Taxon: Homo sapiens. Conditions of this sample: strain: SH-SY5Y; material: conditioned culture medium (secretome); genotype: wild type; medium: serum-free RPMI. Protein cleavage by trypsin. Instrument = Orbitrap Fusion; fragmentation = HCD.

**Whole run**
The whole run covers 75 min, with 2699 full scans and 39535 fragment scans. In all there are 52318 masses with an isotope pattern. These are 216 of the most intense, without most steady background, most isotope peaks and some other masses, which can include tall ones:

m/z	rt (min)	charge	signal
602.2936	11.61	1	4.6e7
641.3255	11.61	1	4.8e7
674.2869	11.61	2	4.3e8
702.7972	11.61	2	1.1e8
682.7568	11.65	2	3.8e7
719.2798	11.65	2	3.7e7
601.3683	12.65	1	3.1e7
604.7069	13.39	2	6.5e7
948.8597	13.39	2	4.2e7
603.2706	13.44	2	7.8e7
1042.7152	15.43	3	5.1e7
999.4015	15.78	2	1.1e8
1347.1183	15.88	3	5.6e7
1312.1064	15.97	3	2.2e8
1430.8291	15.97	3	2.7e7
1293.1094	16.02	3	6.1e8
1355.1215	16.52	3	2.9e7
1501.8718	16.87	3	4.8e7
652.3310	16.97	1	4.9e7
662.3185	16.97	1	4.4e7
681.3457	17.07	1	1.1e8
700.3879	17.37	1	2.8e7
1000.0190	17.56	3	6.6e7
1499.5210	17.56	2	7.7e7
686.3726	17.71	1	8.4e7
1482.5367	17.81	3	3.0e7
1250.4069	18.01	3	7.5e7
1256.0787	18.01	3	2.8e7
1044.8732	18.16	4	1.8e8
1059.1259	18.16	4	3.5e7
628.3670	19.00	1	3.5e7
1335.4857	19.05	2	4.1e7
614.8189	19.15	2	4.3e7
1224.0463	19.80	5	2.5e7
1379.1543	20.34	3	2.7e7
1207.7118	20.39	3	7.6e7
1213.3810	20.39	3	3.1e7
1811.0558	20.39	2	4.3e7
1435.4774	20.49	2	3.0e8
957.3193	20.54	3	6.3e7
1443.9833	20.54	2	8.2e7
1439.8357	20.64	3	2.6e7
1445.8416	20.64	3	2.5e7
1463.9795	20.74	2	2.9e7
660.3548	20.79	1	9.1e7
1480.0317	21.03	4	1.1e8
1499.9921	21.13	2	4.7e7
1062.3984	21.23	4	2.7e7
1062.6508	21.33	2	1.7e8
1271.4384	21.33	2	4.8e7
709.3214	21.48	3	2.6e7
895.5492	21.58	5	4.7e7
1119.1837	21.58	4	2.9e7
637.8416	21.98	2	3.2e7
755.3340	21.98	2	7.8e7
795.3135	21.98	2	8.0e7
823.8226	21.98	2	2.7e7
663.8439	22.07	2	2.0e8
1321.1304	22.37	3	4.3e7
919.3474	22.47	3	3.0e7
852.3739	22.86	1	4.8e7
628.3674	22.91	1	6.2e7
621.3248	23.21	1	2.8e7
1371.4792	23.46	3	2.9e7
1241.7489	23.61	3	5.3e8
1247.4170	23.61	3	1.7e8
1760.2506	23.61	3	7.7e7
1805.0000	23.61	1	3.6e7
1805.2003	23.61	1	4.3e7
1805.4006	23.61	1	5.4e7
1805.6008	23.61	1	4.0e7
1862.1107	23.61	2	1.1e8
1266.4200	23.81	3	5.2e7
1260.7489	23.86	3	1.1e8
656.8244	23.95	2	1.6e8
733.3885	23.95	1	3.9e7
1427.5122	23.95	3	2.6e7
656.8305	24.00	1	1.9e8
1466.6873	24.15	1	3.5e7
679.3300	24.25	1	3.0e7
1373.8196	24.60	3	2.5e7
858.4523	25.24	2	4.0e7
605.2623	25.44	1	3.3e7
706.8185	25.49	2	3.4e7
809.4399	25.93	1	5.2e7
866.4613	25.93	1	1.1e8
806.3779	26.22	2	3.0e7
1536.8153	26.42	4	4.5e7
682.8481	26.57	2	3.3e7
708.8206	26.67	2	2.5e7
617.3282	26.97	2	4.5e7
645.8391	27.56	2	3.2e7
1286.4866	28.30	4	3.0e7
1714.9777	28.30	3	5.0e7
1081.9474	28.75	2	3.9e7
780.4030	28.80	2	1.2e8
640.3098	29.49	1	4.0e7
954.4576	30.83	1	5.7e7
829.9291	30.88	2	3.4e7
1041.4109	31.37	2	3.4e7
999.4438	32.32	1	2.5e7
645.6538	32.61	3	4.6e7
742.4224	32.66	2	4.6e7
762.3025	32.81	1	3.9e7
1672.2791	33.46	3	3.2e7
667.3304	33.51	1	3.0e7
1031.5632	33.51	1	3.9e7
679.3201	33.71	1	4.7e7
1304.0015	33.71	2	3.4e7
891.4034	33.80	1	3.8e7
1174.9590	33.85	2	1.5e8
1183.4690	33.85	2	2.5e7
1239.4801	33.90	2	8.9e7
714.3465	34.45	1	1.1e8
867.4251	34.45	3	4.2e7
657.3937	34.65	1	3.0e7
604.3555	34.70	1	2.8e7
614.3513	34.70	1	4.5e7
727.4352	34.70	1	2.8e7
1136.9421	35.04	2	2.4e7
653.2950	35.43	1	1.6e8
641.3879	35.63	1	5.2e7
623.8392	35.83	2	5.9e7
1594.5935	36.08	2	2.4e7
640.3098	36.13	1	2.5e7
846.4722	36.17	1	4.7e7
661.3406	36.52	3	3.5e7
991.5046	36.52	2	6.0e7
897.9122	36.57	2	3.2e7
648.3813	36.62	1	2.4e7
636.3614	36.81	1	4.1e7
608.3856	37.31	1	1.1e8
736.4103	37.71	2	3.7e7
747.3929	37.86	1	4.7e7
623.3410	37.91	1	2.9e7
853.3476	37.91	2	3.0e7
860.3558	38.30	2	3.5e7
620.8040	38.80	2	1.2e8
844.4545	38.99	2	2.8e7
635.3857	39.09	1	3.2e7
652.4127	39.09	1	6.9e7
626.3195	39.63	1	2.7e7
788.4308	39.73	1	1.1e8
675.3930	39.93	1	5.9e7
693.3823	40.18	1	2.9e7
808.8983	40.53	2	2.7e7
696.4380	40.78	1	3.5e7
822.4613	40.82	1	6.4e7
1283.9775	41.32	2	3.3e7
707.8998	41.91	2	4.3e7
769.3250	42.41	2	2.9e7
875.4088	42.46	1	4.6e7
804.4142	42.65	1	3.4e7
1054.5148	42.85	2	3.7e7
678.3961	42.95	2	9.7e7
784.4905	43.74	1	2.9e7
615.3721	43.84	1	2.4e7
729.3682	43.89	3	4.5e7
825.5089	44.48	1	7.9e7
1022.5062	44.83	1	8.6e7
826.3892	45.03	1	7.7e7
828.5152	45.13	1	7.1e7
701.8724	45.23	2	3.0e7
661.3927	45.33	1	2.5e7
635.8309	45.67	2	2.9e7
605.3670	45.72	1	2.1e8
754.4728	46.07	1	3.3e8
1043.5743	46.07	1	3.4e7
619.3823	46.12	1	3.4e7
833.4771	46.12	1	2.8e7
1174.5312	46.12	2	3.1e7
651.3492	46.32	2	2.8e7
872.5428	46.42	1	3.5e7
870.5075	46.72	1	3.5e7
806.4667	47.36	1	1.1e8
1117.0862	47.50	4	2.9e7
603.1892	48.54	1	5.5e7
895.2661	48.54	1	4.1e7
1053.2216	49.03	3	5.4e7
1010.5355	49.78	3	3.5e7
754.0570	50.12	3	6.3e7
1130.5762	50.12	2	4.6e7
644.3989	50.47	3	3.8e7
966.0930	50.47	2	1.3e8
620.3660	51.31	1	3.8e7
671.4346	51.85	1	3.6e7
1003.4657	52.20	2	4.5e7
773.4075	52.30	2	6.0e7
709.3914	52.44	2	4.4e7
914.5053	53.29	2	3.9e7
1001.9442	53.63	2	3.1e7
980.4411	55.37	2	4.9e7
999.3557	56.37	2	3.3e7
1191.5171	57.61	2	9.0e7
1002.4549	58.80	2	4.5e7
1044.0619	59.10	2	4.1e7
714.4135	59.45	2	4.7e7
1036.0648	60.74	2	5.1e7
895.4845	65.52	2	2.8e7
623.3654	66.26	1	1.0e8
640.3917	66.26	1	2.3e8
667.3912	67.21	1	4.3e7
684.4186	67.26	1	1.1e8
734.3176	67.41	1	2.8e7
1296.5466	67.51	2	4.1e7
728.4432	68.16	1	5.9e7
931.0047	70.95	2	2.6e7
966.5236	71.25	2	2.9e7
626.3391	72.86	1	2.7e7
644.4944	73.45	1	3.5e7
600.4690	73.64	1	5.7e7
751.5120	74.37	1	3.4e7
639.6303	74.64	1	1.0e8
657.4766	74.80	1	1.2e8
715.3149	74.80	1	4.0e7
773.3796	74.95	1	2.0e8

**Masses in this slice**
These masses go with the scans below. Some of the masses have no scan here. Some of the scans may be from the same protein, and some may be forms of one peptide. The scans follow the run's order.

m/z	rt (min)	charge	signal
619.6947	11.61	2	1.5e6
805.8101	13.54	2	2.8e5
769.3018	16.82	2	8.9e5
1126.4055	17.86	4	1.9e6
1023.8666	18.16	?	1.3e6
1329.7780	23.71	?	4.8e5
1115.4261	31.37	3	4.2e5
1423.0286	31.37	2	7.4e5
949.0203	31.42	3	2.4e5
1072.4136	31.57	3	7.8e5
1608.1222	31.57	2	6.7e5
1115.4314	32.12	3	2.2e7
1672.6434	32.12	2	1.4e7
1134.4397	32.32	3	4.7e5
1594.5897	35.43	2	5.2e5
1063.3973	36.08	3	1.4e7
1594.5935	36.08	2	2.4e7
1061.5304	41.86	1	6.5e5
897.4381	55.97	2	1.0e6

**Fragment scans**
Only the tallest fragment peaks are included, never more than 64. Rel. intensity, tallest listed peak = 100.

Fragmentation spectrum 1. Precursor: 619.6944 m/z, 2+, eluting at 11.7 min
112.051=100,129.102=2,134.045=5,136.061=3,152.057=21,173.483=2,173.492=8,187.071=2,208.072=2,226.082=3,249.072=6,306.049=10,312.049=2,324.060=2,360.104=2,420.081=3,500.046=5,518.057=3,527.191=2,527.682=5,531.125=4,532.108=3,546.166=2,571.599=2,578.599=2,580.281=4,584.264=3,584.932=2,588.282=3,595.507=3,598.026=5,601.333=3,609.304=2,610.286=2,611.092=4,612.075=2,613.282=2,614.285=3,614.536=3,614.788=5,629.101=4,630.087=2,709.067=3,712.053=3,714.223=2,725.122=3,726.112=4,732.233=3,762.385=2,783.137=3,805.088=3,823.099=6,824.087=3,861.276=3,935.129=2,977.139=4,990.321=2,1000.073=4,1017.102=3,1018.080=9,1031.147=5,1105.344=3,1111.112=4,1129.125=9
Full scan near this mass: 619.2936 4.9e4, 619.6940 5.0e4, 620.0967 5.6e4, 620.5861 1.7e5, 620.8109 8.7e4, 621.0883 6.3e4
Sequence: DAEDDGEEEDD
Confidence: 90%
Alternative assignments: none close
What each peak is: 134.045 y1, 187.071 b2, 249.072 y2, 360.104 y3-H2O, 546.166 b5, 714.223 b7-H2O, 732.233 b7, 861.276 b8, 990.321 b9, 1105.344 b10

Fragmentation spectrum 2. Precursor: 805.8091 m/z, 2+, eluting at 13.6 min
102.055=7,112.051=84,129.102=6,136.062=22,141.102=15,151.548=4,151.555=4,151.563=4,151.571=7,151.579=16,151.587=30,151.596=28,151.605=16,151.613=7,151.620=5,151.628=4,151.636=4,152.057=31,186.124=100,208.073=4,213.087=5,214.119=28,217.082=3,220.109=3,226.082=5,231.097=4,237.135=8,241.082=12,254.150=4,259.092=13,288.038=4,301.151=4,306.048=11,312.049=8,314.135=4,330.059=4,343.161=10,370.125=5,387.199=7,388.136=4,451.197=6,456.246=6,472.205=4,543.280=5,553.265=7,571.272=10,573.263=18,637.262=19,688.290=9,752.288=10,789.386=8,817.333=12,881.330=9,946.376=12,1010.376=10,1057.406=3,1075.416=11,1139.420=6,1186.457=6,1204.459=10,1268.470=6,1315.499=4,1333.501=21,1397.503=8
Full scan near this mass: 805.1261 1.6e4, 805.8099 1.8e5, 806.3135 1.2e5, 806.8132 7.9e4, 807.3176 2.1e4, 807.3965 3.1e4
Sequence: (cam)-GVEEEEEDGEM(ox)RE
Confidence: 70%
Alternative assignments: none close
What each peak is: 102.055 imm E, 186.124 a2, 214.119 b2, 343.161 b3, 370.125 int. EEE-H2O, 387.199 y3-CH4SO, 388.136 int. EEE, 451.197 y3, 472.205 b4, 573.263 y5-CH4SO, 637.262 y5, 688.290 y6-CH4SO, 752.288 y6, 817.333 y7-CH4SO, 881.330 y7, 946.376 y8-CH4SO, 1010.376 y8, 1075.416 y9-CH4SO, 1139.420 y9, 1204.459 y10-CH4SO, 1268.470 y10, 1333.501 y11-CH4SO, 1397.503 y11

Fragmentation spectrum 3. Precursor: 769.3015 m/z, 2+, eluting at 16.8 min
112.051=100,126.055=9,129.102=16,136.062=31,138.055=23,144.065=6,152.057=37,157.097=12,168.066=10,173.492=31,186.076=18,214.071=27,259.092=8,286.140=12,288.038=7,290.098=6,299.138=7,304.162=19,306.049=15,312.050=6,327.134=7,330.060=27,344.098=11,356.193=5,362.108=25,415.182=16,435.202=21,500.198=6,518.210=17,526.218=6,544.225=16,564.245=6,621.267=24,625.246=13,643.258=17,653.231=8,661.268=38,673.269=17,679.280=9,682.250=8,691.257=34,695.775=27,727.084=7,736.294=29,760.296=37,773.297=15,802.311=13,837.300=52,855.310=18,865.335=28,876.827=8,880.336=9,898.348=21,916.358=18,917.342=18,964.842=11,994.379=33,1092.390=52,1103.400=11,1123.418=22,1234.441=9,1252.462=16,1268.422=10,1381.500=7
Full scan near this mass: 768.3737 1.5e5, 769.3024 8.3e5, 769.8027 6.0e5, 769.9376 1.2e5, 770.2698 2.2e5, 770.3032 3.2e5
Sequence: GVEEEEEDGEMRE
Confidence: 99%
Alternative assignments: none close
What each peak is: 129.102 a2, 157.097 b2, 286.140 b3, 304.162 y2, 415.182 b4, 435.202 y3, 526.218 b5-H2O, 544.225 b5, 564.245 y4, 621.267 y5, 673.269 b6, 682.250 y11-H2O^2+, 691.257 y11^2+, 695.775 b12^2+, 736.294 y6, 760.296 precursor-H2O^2+, 802.311 b7, 865.335 y7, 917.342 b8, 994.379 y8, 1103.400 b10, 1123.418 y9, 1234.441 b11, 1252.462 y10, 1381.500 y11

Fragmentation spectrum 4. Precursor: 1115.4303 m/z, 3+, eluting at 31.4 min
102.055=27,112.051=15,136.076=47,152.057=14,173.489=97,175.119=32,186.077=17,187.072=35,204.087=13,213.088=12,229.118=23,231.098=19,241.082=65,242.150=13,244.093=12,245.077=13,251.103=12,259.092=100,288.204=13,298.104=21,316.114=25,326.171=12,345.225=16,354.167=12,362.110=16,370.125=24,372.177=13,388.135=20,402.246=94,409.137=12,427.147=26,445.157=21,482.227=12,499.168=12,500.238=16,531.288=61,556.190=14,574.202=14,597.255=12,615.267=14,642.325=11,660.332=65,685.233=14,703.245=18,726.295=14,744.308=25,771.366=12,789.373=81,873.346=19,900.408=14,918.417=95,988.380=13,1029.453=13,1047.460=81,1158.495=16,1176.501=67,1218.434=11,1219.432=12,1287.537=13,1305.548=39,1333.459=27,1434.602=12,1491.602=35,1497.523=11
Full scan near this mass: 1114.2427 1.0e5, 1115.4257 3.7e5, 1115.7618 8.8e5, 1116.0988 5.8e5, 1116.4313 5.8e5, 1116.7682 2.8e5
Sequence: EEIQDEEDDDDYVEEGEEEEEEEEGGLR
Confidence: 99%
Alternative assignments: none close
What each peak is: 102.055 a1, 136.076 imm Y, 175.119 y1, 187.072 int. EG, 229.118 int. VE, 231.098 a2, 241.082 b2-H2O, 242.150 int. IQ, 244.093 int. QD, 245.077 int. DE, 259.092 b2, 288.204 y2, 298.104 int. EEG-H2O, 316.114 int. EEG, 345.225 y3, 354.167 b3-H2O, 370.125 int. EEE-H2O, 372.177 b3, 388.135 int. EEE, 402.246 y4, 445.157 int. EEGE, 482.227 b4-H2O, 500.238 b4, 531.288 y5, 597.255 b5-H2O, 615.267 b5, 642.325 y6-H2O, 660.332 y6, 726.295 b6-H2O, 744.308 b6, 771.366 y7-H2O, 789.373 y7, 873.346 b7, 900.408 y8-H2O, 918.417 y8, 988.380 b8, 1029.453 y9-H2O, 1047.460 y9, 1158.495 y10-H2O, 1176.501 y10, 1218.434 b10, 1219.432 b10 isotope, 1287.537 y11-H2O, 1305.548 y11, 1333.459 b11, 1434.602 y12, 1491.602 y13

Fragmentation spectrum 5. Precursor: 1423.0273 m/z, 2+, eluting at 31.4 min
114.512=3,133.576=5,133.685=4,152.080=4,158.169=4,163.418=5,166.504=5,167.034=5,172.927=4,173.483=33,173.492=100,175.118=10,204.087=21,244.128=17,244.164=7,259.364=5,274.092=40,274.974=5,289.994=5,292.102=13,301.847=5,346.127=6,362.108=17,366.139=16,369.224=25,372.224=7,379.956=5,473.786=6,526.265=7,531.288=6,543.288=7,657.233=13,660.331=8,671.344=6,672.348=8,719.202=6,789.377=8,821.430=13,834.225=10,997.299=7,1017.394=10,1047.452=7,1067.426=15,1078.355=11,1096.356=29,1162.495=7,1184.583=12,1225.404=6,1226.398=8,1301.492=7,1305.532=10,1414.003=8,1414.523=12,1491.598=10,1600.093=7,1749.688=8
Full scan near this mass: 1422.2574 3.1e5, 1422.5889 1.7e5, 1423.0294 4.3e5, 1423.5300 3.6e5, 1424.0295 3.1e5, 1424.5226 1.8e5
Compared with scan 4, this peptide measures about 499.23 Da lighter. The two peak together, so the shorter may have broken off the longer in the ion source. Recurring here: that scan's y1, y5, y6, y7, y9, y11 and y13. Moved by the same mass: scan 4's b10 to 719.202 (b6 here), b11 to 834.225 (b7 here).
Sequence: DEEDDDDYVEEGEEEEEEEEGGLR
Confidence: 99%
Alternative assignments: none close
What each peak is: 175.118 y1, 346.127 a3, 531.288 y5, 660.331 y6, 719.202 b6, 789.377 y7, 834.225 b7, 997.299 b8, 1047.452 y9, 1078.355 b9-H2O, 1096.356 b9, 1225.404 b10, 1226.398 b10 isotope, 1305.532 y11, 1414.003 precursor-H2O^2+, 1414.523 precursor-NH3^2+, 1491.598 y13, 1749.688 y15

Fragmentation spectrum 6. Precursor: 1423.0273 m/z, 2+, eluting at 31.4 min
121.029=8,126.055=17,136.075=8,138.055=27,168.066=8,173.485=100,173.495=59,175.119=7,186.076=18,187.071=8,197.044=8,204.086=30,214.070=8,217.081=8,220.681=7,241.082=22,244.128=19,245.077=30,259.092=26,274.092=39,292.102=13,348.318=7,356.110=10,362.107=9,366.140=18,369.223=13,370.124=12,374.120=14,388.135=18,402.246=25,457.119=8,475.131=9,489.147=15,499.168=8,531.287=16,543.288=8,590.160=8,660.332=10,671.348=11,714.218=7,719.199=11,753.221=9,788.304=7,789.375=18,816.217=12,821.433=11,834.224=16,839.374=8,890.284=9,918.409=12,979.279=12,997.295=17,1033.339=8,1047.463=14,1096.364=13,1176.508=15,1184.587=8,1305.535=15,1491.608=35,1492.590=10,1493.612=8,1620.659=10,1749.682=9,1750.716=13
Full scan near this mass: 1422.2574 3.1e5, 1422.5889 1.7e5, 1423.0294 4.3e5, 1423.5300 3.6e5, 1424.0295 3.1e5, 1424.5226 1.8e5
Same precursor as scan 5 and at about the same time. Recurring here: that scan's y1, y5, y6, y7, y9, y11, y13 and y15.
Sequence: DEEDDDDYVEEGEEEEEEEEGGLR
Confidence: 99%
Alternative assignments: none close
What each peak is: 136.075 imm Y, 175.119 y1, 217.081 a2, 245.077 b2, 356.110 b3-H2O, 370.124 int. EEE-H2O, 374.120 b3, 388.135 int. EEE, 402.246 y4, 475.131 int. EDDD, 489.147 b4, 531.287 y5, 660.332 y6, 719.199 b6, 789.375 y7, 816.217 b7-H2O, 834.224 b7, 918.409 y8, 979.279 b8-H2O, 997.295 b8, 1047.463 y9, 1096.364 b9, 1176.508 y10, 1305.535 y11, 1491.608 y13, 1620.659 y14, 1749.682 y15

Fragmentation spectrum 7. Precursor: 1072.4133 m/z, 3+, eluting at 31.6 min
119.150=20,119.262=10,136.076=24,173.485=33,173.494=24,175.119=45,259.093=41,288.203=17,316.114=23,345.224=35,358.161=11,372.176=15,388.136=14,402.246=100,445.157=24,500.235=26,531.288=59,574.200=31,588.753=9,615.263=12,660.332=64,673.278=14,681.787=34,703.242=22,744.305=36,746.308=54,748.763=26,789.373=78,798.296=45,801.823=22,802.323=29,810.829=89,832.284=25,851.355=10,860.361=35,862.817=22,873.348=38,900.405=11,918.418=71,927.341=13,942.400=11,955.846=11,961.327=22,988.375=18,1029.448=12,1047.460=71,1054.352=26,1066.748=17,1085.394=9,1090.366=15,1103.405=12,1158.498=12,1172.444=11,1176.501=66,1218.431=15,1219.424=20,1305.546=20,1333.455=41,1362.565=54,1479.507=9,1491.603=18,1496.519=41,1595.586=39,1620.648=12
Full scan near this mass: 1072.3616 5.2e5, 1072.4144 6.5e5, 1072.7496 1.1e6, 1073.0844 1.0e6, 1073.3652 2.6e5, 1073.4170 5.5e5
Relative to scan 4, this peptide measures about 129.05 Da lighter. Recurring here: scan 4's y5, y6, y7, y8, y9, y10, y11 and y13. Moved by the same mass: that scan's b6 to 615.263 (b5 here), b7 to 744.305 (b6 here).
Sequence: EIQDEEDDDDYVEEGEEEEEEEEGGLR
Confidence: 95%
Alternative assignments: none close
What each peak is: 136.076 imm Y, 175.119 y1, 259.093 int. EE, 288.203 y2, 316.114 int. EEG, 345.224 y3, 358.161 int. VEE, 388.136 int. EEE, 402.246 y4, 445.157 int. EEGE, 531.288 y5, 588.753 y10^2+, 615.263 b5, 660.332 y6, 744.305 b6, 746.308 y13^2+, 789.373 y7, 801.823 y14-H2O^2+, 802.323 y14-NH3^2+, 810.829 y14^2+, 900.405 y8-H2O, 918.418 y8, 1029.448 y9-H2O, 1047.460 y9, 1066.748 precursor-NH3^3+, 1158.498 y10-H2O, 1176.501 y10, 1305.546 y11, 1491.603 y13, 1595.586 b13, 1620.648 y14

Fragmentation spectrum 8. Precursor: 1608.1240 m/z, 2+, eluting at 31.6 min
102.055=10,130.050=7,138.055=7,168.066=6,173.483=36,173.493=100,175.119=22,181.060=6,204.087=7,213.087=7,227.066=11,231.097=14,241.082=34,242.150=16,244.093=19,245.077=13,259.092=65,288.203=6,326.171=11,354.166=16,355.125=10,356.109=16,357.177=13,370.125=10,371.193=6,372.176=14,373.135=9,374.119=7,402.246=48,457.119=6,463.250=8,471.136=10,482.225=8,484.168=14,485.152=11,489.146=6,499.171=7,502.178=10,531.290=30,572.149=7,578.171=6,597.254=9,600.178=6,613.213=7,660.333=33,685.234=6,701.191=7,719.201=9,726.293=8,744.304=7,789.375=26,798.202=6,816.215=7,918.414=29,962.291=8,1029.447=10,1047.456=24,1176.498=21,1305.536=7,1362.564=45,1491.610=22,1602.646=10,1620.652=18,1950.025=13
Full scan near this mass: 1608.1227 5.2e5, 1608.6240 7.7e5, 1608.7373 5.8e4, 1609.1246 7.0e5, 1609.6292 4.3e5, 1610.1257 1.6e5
The same neutral mass as scan 7, at another charge and at about the same time. The peaks in common include that scan's y6, y7, y8, y9, y10, y11, y13 and y14.
Sequence: EIQDEEDDDDYVEEGEEEEEEEEGGLR
Confidence: 95%
Alternative assignments: none close
What each peak is: 102.055 a1, 175.119 y1, 244.093 int. EGG, 288.203 y2, 354.166 b3-NH3, 355.125 int. QDE-H2O, 356.109 int. DEE-H2O, 357.177 int. IQD, 371.193 b3, 373.135 int. QDE, 374.119 int. DEE, 402.246 y4, 489.146 int. DEED, 502.178 int. QDEE, 531.290 y5, 597.254 b5-H2O, 660.333 y6, 726.293 b6-H2O, 744.304 b6, 789.375 y7, 918.414 y8, 1029.447 y9-H2O, 1047.456 y9, 1176.498 y10, 1305.536 y11, 1491.610 y13, 1602.646 y14-H2O, 1620.652 y14

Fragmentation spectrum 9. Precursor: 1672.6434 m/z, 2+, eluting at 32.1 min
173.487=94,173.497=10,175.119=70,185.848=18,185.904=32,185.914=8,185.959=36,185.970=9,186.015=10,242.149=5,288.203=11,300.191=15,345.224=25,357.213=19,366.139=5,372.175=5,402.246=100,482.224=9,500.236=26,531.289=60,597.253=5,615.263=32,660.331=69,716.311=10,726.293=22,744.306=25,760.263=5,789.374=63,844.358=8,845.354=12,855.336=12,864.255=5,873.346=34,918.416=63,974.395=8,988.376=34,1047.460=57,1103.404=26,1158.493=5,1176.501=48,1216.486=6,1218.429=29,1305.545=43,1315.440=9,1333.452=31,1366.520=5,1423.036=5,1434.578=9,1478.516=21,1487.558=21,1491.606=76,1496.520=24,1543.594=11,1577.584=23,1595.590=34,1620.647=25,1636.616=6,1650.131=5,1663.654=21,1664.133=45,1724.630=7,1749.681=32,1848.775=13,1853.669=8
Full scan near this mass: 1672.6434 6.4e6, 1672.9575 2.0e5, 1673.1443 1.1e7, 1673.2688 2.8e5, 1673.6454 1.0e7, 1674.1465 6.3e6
The same neutral mass as scan 4, at another charge. Recurring here: scan 4's y6, y7, y8, y9, y10, y11, y12 and y13.
Sequence: EEIQDEEDDDDYVEEGEEEEEEEEGGLR
Confidence: 99%
Alternative assignments: none close
What each peak is: 175.119 y1, 242.149 int. IQ, 288.203 y2, 345.224 y3, 372.175 b3, 402.246 y4, 482.224 b4-H2O, 500.236 b4, 531.289 y5, 597.253 b5-H2O, 615.263 b5, 660.331 y6, 716.311 a6, 726.293 b6-H2O, 744.306 b6, 789.374 y7, 845.354 a7, 855.336 b7-H2O, 873.346 b7, 918.416 y8, 988.376 b8, 1047.460 y9, 1103.404 b9, 1158.493 y10-H2O, 1176.501 y10, 1218.429 b10, 1305.545 y11, 1315.440 b11-H2O, 1333.452 b11, 1423.036 y24^2+, 1434.578 y12, 1478.516 b12-H2O, 1491.606 y13, 1496.520 b12, 1543.594 y26^2+, 1577.584 b13-H2O, 1595.590 b13, 1620.647 y14, 1664.133 precursor-NH3^2+, 1724.630 b14, 1749.681 y15, 1848.775 y16, 1853.669 b15

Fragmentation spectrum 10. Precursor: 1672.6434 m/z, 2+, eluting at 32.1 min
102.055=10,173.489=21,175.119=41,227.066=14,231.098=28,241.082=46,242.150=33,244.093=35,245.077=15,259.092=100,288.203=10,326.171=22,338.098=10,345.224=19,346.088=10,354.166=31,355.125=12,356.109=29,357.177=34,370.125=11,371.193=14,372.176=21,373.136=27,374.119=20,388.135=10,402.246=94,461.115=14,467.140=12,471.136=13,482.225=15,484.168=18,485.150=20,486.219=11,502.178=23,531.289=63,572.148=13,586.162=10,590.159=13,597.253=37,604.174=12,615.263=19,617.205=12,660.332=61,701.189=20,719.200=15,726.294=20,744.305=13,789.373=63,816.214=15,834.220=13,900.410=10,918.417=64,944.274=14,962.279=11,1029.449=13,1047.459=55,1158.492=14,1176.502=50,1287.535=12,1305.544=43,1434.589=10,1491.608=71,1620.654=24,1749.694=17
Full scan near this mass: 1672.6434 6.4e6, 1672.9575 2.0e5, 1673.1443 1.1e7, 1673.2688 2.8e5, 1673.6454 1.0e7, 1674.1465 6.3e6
Same precursor as scan 9 and at about the same time. Recurring here: scan 9's y8, y9, y10, y11, y12, y13, y14 and y15.
Sequence: EEIQDEEDDDDYVEEGEEEEEEEEGGLR
Confidence: 99%
Alternative assignments: none close
What each peak is: 102.055 a1, 175.119 y1, 227.066 int. DE-H2O, 231.098 a2, 241.082 b2-H2O, 242.150 int. IQ, 244.093 int. QD, 245.077 int. DE, 259.092 b2, 288.203 y2, 345.224 y3, 346.088 int. DDD, 354.166 b3-H2O, 355.125 int. QDE-H2O, 356.109 int. DEE-H2O, 357.177 int. IQD, 370.125 int. EEE-H2O, 371.193 int. EIQ, 372.176 b3, 373.136 int. QDE, 374.119 int. DEE, 388.135 int. EEE, 402.246 y4, 461.115 int. DDDD, 482.225 b4-H2O, 486.219 int. EIQD, 502.178 int. QDEE, 531.289 y5, 597.253 b5-H2O, 615.263 b5, 660.332 y6, 726.294 b6-H2O, 744.305 b6, 789.373 y7, 900.410 y8-H2O, 918.417 y8, 1029.449 y9-H2O, 1047.459 y9, 1158.492 y10-H2O, 1176.502 y10, 1287.535 y11-H2O, 1305.544 y11, 1434.589 y12, 1491.608 y13, 1620.654 y14, 1749.694 y15

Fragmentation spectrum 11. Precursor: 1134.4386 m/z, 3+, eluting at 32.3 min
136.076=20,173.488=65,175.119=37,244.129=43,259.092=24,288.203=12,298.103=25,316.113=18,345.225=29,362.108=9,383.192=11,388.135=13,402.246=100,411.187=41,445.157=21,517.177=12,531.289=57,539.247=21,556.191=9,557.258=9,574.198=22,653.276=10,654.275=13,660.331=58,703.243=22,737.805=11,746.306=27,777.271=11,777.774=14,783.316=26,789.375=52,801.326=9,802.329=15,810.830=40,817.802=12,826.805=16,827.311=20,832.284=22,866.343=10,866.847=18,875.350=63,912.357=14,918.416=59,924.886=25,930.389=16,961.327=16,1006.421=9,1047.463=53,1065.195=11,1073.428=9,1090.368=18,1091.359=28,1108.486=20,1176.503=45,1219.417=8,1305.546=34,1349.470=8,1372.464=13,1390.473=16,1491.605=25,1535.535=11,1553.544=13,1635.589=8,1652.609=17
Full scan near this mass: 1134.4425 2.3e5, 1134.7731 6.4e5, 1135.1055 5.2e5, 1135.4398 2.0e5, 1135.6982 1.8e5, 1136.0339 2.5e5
Sequence: EE(cam)IQDEEDDDDYVEEGEEEEEEEEGGLR
Confidence: 35%
Alternative assignments: E(cam)EIQDEEDDDDYVEEGEEEEEEEEGGLR (35%)
The doubt is over which residue is modified.
What each peak is, taking the likeliest candidate: 136.076 imm Y, 175.119 y1, 259.092 int. EE, 288.203 y2, 298.103 b2-H2O, 316.113 b2, 345.225 y3, 388.135 int. EEE, 402.246 y4, 411.187 b3-H2O, 445.157 int. EEGE, 517.177 int. EEEE, 531.289 y5, 539.247 b4-H2O, 557.258 b4, 653.276 y11^2+, 654.275 b5-H2O, 660.331 y6, 746.306 y13^2+, 783.316 b6-H2O, 789.375 y7, 801.326 b6, 810.830 y14^2+, 866.343 y15-H2O^2+, 866.847 y15-H2O^2+ isotope, 875.350 y15^2+, 912.357 b7-H2O, 918.416 y8, 924.886 y16^2+, 1006.421 y17^2+, 1047.463 y9, 1176.503 y10, 1305.546 y11, 1372.464 b11-H2O, 1390.473 b11, 1491.605 y13, 1535.535 b12-H2O, 1553.544 b12, 1635.589 b13-NH3, 1652.609 b13

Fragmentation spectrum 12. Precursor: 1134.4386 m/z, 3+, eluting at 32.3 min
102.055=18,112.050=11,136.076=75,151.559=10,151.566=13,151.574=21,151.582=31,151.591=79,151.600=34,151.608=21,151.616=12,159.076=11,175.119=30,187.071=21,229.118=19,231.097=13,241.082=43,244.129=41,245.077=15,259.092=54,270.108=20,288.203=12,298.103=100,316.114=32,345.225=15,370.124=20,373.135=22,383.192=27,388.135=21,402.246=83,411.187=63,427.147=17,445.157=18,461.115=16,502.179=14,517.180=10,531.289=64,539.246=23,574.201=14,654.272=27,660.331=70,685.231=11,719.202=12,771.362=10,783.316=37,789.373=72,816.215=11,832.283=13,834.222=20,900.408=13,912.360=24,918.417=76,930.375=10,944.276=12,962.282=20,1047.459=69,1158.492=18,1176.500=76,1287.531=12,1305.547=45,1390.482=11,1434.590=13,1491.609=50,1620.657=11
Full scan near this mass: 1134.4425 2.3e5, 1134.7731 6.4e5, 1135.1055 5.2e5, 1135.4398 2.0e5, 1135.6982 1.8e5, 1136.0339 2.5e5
Against scan 9, the neutral mass is about 57.02 Da heavier. Shared peaks include scan 9's y7, y8, y9, y10, y11, y12, y13 and y14. Moved by the same mass: that scan's b7 to 930.375, b11 to 1390.482.
Sequence: (cam)-EEIQDEEDDDDYVEEGEEEEEEEEGGLR
Confidence: 60%
Alternative assignments: E(cam)EIQDEEDDDDYVEEGEEEEEEEEGGLR (15%); EE(cam)IQDEEDDDDYVEEGEEEEEEEEGGLR (5%)
The doubt is over which residue is modified.
What each peak is, taking the likeliest candidate: 102.055 imm E, 136.076 imm Y, 159.076 a1, 175.119 y1, 187.071 b1, 229.118 int. VE, 231.097 int. EE-CO, 241.082 int. EE-H2O, 245.077 int. DE, 259.092 int. EE, 288.203 y2, 298.103 b2-H2O, 316.114 b2, 345.225 y3, 370.124 int. EEE-H2O, 373.135 int. QDE, 388.135 int. EEE, 402.246 y4, 411.187 b3-H2O, 445.157 int. EEGE, 461.115 int. DDDD, 502.179 int. QDEE, 517.180 int. EEEE, 531.289 y5, 539.246 b4-H2O, 654.272 b5-H2O, 660.331 y6, 771.362 y7-H2O, 783.316 b6-H2O, 789.373 y7, 900.408 y8-H2O, 912.360 b7-H2O, 918.417 y8, 930.375 b7, 1047.459 y9, 1158.492 y10-H2O, 1176.500 y10, 1287.531 y11-H2O, 1305.547 y11, 1390.482 b11, 1434.590 y12, 1491.609 y13, 1620.657 y14

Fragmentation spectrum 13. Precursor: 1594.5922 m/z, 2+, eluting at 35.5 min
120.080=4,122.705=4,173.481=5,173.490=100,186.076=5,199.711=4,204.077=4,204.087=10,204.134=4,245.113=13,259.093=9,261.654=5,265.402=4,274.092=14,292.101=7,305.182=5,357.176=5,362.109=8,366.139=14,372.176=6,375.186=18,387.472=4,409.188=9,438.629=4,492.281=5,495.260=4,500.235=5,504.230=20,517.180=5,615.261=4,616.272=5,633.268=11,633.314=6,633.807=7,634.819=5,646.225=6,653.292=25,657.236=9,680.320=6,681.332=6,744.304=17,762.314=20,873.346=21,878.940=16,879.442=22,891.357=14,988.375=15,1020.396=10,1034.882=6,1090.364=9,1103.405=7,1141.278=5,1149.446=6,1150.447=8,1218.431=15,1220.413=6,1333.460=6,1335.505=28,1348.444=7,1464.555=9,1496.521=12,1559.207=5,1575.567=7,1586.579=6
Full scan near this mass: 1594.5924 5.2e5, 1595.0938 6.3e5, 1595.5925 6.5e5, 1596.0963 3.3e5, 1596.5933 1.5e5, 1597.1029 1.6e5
Relative to scan 4, the neutral mass is about 156.10 Da lighter. The peaks in common include that scan's b3, b4, b5, b6, b7, b8, b10 and b11. Moved by the same mass: that scan's y5 to 375.186 (y4 here), y6 to 504.230 (y5 here), y7 to 633.268 (y6 here), y8 to 762.314 (y7 here), y9 to 891.357 (y8 here).
Sequence: EEIQDEEDDDDYVEEGEEEEEEEEGGL
Confidence: 99%
Alternative assignments: none close
What each peak is: 259.093 b2, 357.176 y4-H2O, 372.176 b3, 375.186 y4, 500.235 b4, 504.230 y5, 517.180 int. EEEE, 615.261 b5, 633.268 y6, 744.304 b6, 762.314 y7, 873.346 b7, 891.357 y8, 988.375 b8, 1020.396 y9, 1103.405 b9, 1149.446 y10, 1150.447 y10 isotope, 1218.431 b10, 1333.460 b11, 1335.505 y12, 1464.555 y13, 1496.521 b12, 1575.567 y14-H2O

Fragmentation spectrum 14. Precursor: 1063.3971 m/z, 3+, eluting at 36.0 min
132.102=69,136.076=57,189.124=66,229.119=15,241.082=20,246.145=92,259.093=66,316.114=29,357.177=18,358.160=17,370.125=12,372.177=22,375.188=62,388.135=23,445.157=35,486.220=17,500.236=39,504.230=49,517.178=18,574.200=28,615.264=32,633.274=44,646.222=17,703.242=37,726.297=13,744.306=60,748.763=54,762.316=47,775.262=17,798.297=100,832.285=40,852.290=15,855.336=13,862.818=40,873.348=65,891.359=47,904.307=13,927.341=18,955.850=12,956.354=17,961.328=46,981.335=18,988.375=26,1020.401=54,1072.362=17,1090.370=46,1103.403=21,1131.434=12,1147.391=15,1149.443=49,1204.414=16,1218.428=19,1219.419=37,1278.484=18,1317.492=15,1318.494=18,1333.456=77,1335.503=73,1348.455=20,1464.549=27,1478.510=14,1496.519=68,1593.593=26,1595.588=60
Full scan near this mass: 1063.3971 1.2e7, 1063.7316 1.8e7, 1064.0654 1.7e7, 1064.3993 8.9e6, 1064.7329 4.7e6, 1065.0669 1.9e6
The same neutral mass as scan 13, in a different charge state. Shared peaks include that scan's y5, y6, y7, y8, y9, y10, y12 and y13.
Sequence: EEIQDEEDDDDYVEEGEEEEEEEEGGL
Confidence: 99%
Alternative assignments: none close
What each peak is: 132.102 y1, 136.076 imm Y, 189.124 y2, 229.119 int. VE, 241.082 b2-H2O, 246.145 y3, 259.093 b2, 316.114 int. EEG, 357.177 y4-H2O, 358.160 int. VEE, 370.125 int. EEE-H2O, 372.177 b3, 375.188 y4, 388.135 int. EEE, 445.157 int. EEGE, 486.220 y5-H2O, 500.236 b4, 504.230 y5, 517.178 int. EEEE, 615.264 b5, 633.274 y6, 726.297 b6-H2O, 744.306 b6, 762.316 y7, 855.336 b7-H2O, 873.348 b7, 891.359 y8, 988.375 b8, 1020.401 y9, 1103.403 b9, 1131.434 y10-H2O, 1149.443 y10, 1218.428 b10, 1278.484 y11, 1317.492 y12-H2O, 1318.494 y12-H2O isotope, 1333.456 b11, 1335.503 y12, 1464.549 y13, 1478.510 b12-H2O, 1496.519 b12, 1593.593 y14, 1595.588 b13

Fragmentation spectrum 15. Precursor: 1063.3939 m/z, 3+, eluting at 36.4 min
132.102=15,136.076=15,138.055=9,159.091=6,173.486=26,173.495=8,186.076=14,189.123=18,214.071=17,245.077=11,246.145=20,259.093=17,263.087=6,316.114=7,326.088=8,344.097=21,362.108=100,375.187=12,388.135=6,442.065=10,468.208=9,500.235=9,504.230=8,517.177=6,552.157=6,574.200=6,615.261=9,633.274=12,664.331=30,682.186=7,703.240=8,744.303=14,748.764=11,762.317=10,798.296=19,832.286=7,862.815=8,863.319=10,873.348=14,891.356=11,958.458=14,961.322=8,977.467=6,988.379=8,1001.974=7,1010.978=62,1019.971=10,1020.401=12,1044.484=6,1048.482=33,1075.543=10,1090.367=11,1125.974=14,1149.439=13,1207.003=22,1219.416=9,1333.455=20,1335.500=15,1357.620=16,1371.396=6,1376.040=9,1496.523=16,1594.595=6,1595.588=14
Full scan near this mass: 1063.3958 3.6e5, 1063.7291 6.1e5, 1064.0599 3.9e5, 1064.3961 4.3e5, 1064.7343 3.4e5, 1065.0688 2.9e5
The same precursor as scan 14 and at about the same time. Shared peaks include that scan's y4, y5, y6, y7, y8, y9, y10 and y12.
Sequence: EEIQDEEDDDDYVEEGEEEEEEEEGGL
Confidence: 99%
Alternative assignments: none close
What each peak is: 132.102 y1, 136.076 imm Y, 189.123 y2, 246.145 y3, 259.093 b2, 316.114 int. EEG, 375.187 y4, 388.135 int. EEE, 500.235 b4, 504.230 y5, 517.177 int. EEEE, 615.261 b5, 633.274 y6, 744.303 b6, 762.317 y7, 873.348 b7, 891.356 y8, 988.379 b8, 1020.401 y9, 1149.439 y10, 1333.455 b11, 1335.500 y12, 1496.523 b12, 1594.595 precursor^2+, 1595.588 b13

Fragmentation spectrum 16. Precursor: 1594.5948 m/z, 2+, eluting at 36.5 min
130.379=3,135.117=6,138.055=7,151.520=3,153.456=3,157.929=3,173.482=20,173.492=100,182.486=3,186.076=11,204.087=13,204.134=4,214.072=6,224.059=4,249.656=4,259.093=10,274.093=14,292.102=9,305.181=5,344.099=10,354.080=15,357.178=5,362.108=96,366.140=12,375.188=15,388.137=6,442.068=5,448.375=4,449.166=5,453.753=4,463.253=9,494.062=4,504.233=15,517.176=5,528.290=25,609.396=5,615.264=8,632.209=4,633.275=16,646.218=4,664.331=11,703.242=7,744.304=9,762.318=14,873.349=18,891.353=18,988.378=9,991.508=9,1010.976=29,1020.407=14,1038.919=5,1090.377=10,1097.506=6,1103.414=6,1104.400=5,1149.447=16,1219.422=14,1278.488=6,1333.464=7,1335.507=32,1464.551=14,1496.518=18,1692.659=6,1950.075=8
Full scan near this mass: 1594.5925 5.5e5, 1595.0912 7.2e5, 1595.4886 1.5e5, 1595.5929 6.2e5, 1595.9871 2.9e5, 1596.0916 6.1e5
The same precursor as scan 13. Recurring here: scan 13's y5, y6, y7, y8, y9, y10, y12 and y13.
Sequence: EEIQDEEDDDDYVEEGEEEEEEEEGGL
Confidence: 99%
Alternative assignments: none close
What each peak is: 259.093 b2, 357.178 y4-H2O, 375.188 y4, 388.137 int. EEE, 504.233 y5, 517.176 int. EEEE, 615.264 b5, 633.275 y6, 744.304 b6, 762.318 y7, 873.349 b7, 891.353 y8, 988.378 b8, 1020.407 y9, 1103.414 b9, 1149.447 y10, 1278.488 y11, 1333.464 b11, 1335.507 y12, 1464.551 y13, 1496.518 b12, 1692.659 y15

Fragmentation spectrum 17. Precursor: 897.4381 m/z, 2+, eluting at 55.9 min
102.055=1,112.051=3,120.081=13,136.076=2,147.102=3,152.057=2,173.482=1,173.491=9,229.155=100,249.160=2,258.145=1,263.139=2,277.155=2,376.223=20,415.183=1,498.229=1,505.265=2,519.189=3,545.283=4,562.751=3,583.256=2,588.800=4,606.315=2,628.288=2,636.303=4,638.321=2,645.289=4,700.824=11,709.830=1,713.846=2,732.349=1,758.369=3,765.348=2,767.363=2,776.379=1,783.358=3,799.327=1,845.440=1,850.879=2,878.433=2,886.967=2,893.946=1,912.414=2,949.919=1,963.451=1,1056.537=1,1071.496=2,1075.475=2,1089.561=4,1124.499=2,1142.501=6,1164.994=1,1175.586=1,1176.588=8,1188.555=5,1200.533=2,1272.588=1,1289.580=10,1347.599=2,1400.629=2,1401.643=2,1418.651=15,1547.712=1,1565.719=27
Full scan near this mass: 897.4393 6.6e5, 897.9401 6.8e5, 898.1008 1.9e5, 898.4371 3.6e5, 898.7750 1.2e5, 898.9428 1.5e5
Sequence: YIPPC(cam)LDSELTEFPL
Confidence: 90%
Alternative assignments: none close
What each peak is: 102.055 imm E, 120.081 imm F, 136.076 imm Y, 229.155 y2, 249.160 a2, 277.155 b2, 376.223 y3, 505.265 y4, 583.256 int. PPC(cam)LD, 606.315 y5, 1075.475 b9, 1188.555 b10, 1400.629 b12-H2O, 1401.643 b12-H2O isotope, 1418.651 b12, 1547.712 b13-H2O, 1565.719 b13

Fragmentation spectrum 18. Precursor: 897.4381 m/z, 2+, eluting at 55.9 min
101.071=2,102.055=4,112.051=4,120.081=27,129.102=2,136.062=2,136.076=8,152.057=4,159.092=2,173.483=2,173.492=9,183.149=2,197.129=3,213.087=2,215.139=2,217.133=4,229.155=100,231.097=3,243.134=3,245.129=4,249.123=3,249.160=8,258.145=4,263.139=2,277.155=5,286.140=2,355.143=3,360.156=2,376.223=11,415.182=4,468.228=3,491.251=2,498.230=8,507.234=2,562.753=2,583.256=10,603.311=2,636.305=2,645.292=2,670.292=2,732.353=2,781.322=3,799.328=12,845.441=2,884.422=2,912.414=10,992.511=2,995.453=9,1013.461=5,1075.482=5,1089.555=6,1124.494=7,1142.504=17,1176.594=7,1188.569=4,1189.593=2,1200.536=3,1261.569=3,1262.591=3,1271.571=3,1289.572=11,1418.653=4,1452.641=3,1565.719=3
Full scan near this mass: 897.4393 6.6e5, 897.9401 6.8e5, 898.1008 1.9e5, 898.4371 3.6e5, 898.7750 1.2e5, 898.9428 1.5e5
Same precursor as scan 17 and at about the same time. Recurring here: scan 17's b2, b9, b10, b12, b13, y2 and y3.
Sequence: YIPPC(cam)LDSELTEFPL
Confidence: 65%
Alternative assignments: none close
What each peak is: 102.055 imm E, 120.081 imm F, 136.076 imm Y, 197.129 int. LT-H2O, 213.087 int. TE-H2O, 215.139 int. LT, 217.133 int. FP-CO, 229.155 y2, 231.097 int. TE, 243.134 int. EL, 245.129 int. FP, 249.160 a2, 277.155 b2, 355.143 int. PPC(cam), 376.223 y3, 468.228 int. IPPC(cam), 491.251 int. LTEF, 583.256 int. PPC(cam)LD, 670.292 int. PPC(cam)LDS, 1075.482 b9, 1188.569 b10, 1418.653 b12, 1565.719 b13

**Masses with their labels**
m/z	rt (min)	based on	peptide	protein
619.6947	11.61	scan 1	DAEDDGEEEDD	ANP32E
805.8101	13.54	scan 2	(cam)-GVEEEEEDGEM(ox)RE (uncertain)	SNRPF, if the peptide is right
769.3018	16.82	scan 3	GVEEEEEDGEMRE	SNRPF
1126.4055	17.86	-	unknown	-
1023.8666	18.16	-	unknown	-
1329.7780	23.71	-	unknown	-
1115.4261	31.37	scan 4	EEIQDEEDDDDYVEEGEEEEEEEEGGLR	ANP32E
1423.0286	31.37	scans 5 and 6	DEEDDDDYVEEGEEEEEEEEGGLR	ANP32E
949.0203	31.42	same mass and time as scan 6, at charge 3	DEEDDDDYVEEGEEEEEEEEGGLR	ANP32E
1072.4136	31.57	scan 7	EIQDEEDDDDYVEEGEEEEEEEEGGLR	ANP32E
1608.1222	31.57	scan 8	EIQDEEDDDDYVEEGEEEEEEEEGGLR	ANP32E
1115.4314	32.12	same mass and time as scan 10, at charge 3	EEIQDEEDDDDYVEEGEEEEEEEEGGLR	ANP32E
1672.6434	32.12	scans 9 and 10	EEIQDEEDDDDYVEEGEEEEEEEEGGLR	ANP32E
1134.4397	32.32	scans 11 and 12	(cam)-EEIQDEEDDDDYVEEGEEEEEEEEGGLR (site uncertain)	ANP32E
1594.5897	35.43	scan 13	EEIQDEEDDDDYVEEGEEEEEEEEGGL	ANP32E
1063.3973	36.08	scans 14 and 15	EEIQDEEDDDDYVEEGEEEEEEEEGGL	ANP32E
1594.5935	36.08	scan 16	EEIQDEEDDDDYVEEGEEEEEEEEGGL	ANP32E
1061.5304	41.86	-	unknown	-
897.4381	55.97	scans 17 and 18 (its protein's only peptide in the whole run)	YIPPC(cam)LDSELTEFPL	SPARC (rests on one peptide)

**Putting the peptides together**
- Scans 1, 4, 5, 6, 7, 8, 9, 10, 12, 13, 14, 15 and 16: 5 peptides of Acidic leucine-rich nuclear phosphoprotein 32 family member E (ANP32E, Q9BTT0). These scans cover residues 224-251 and 258-268 of its 268 residues. Scan 11 may belong here too.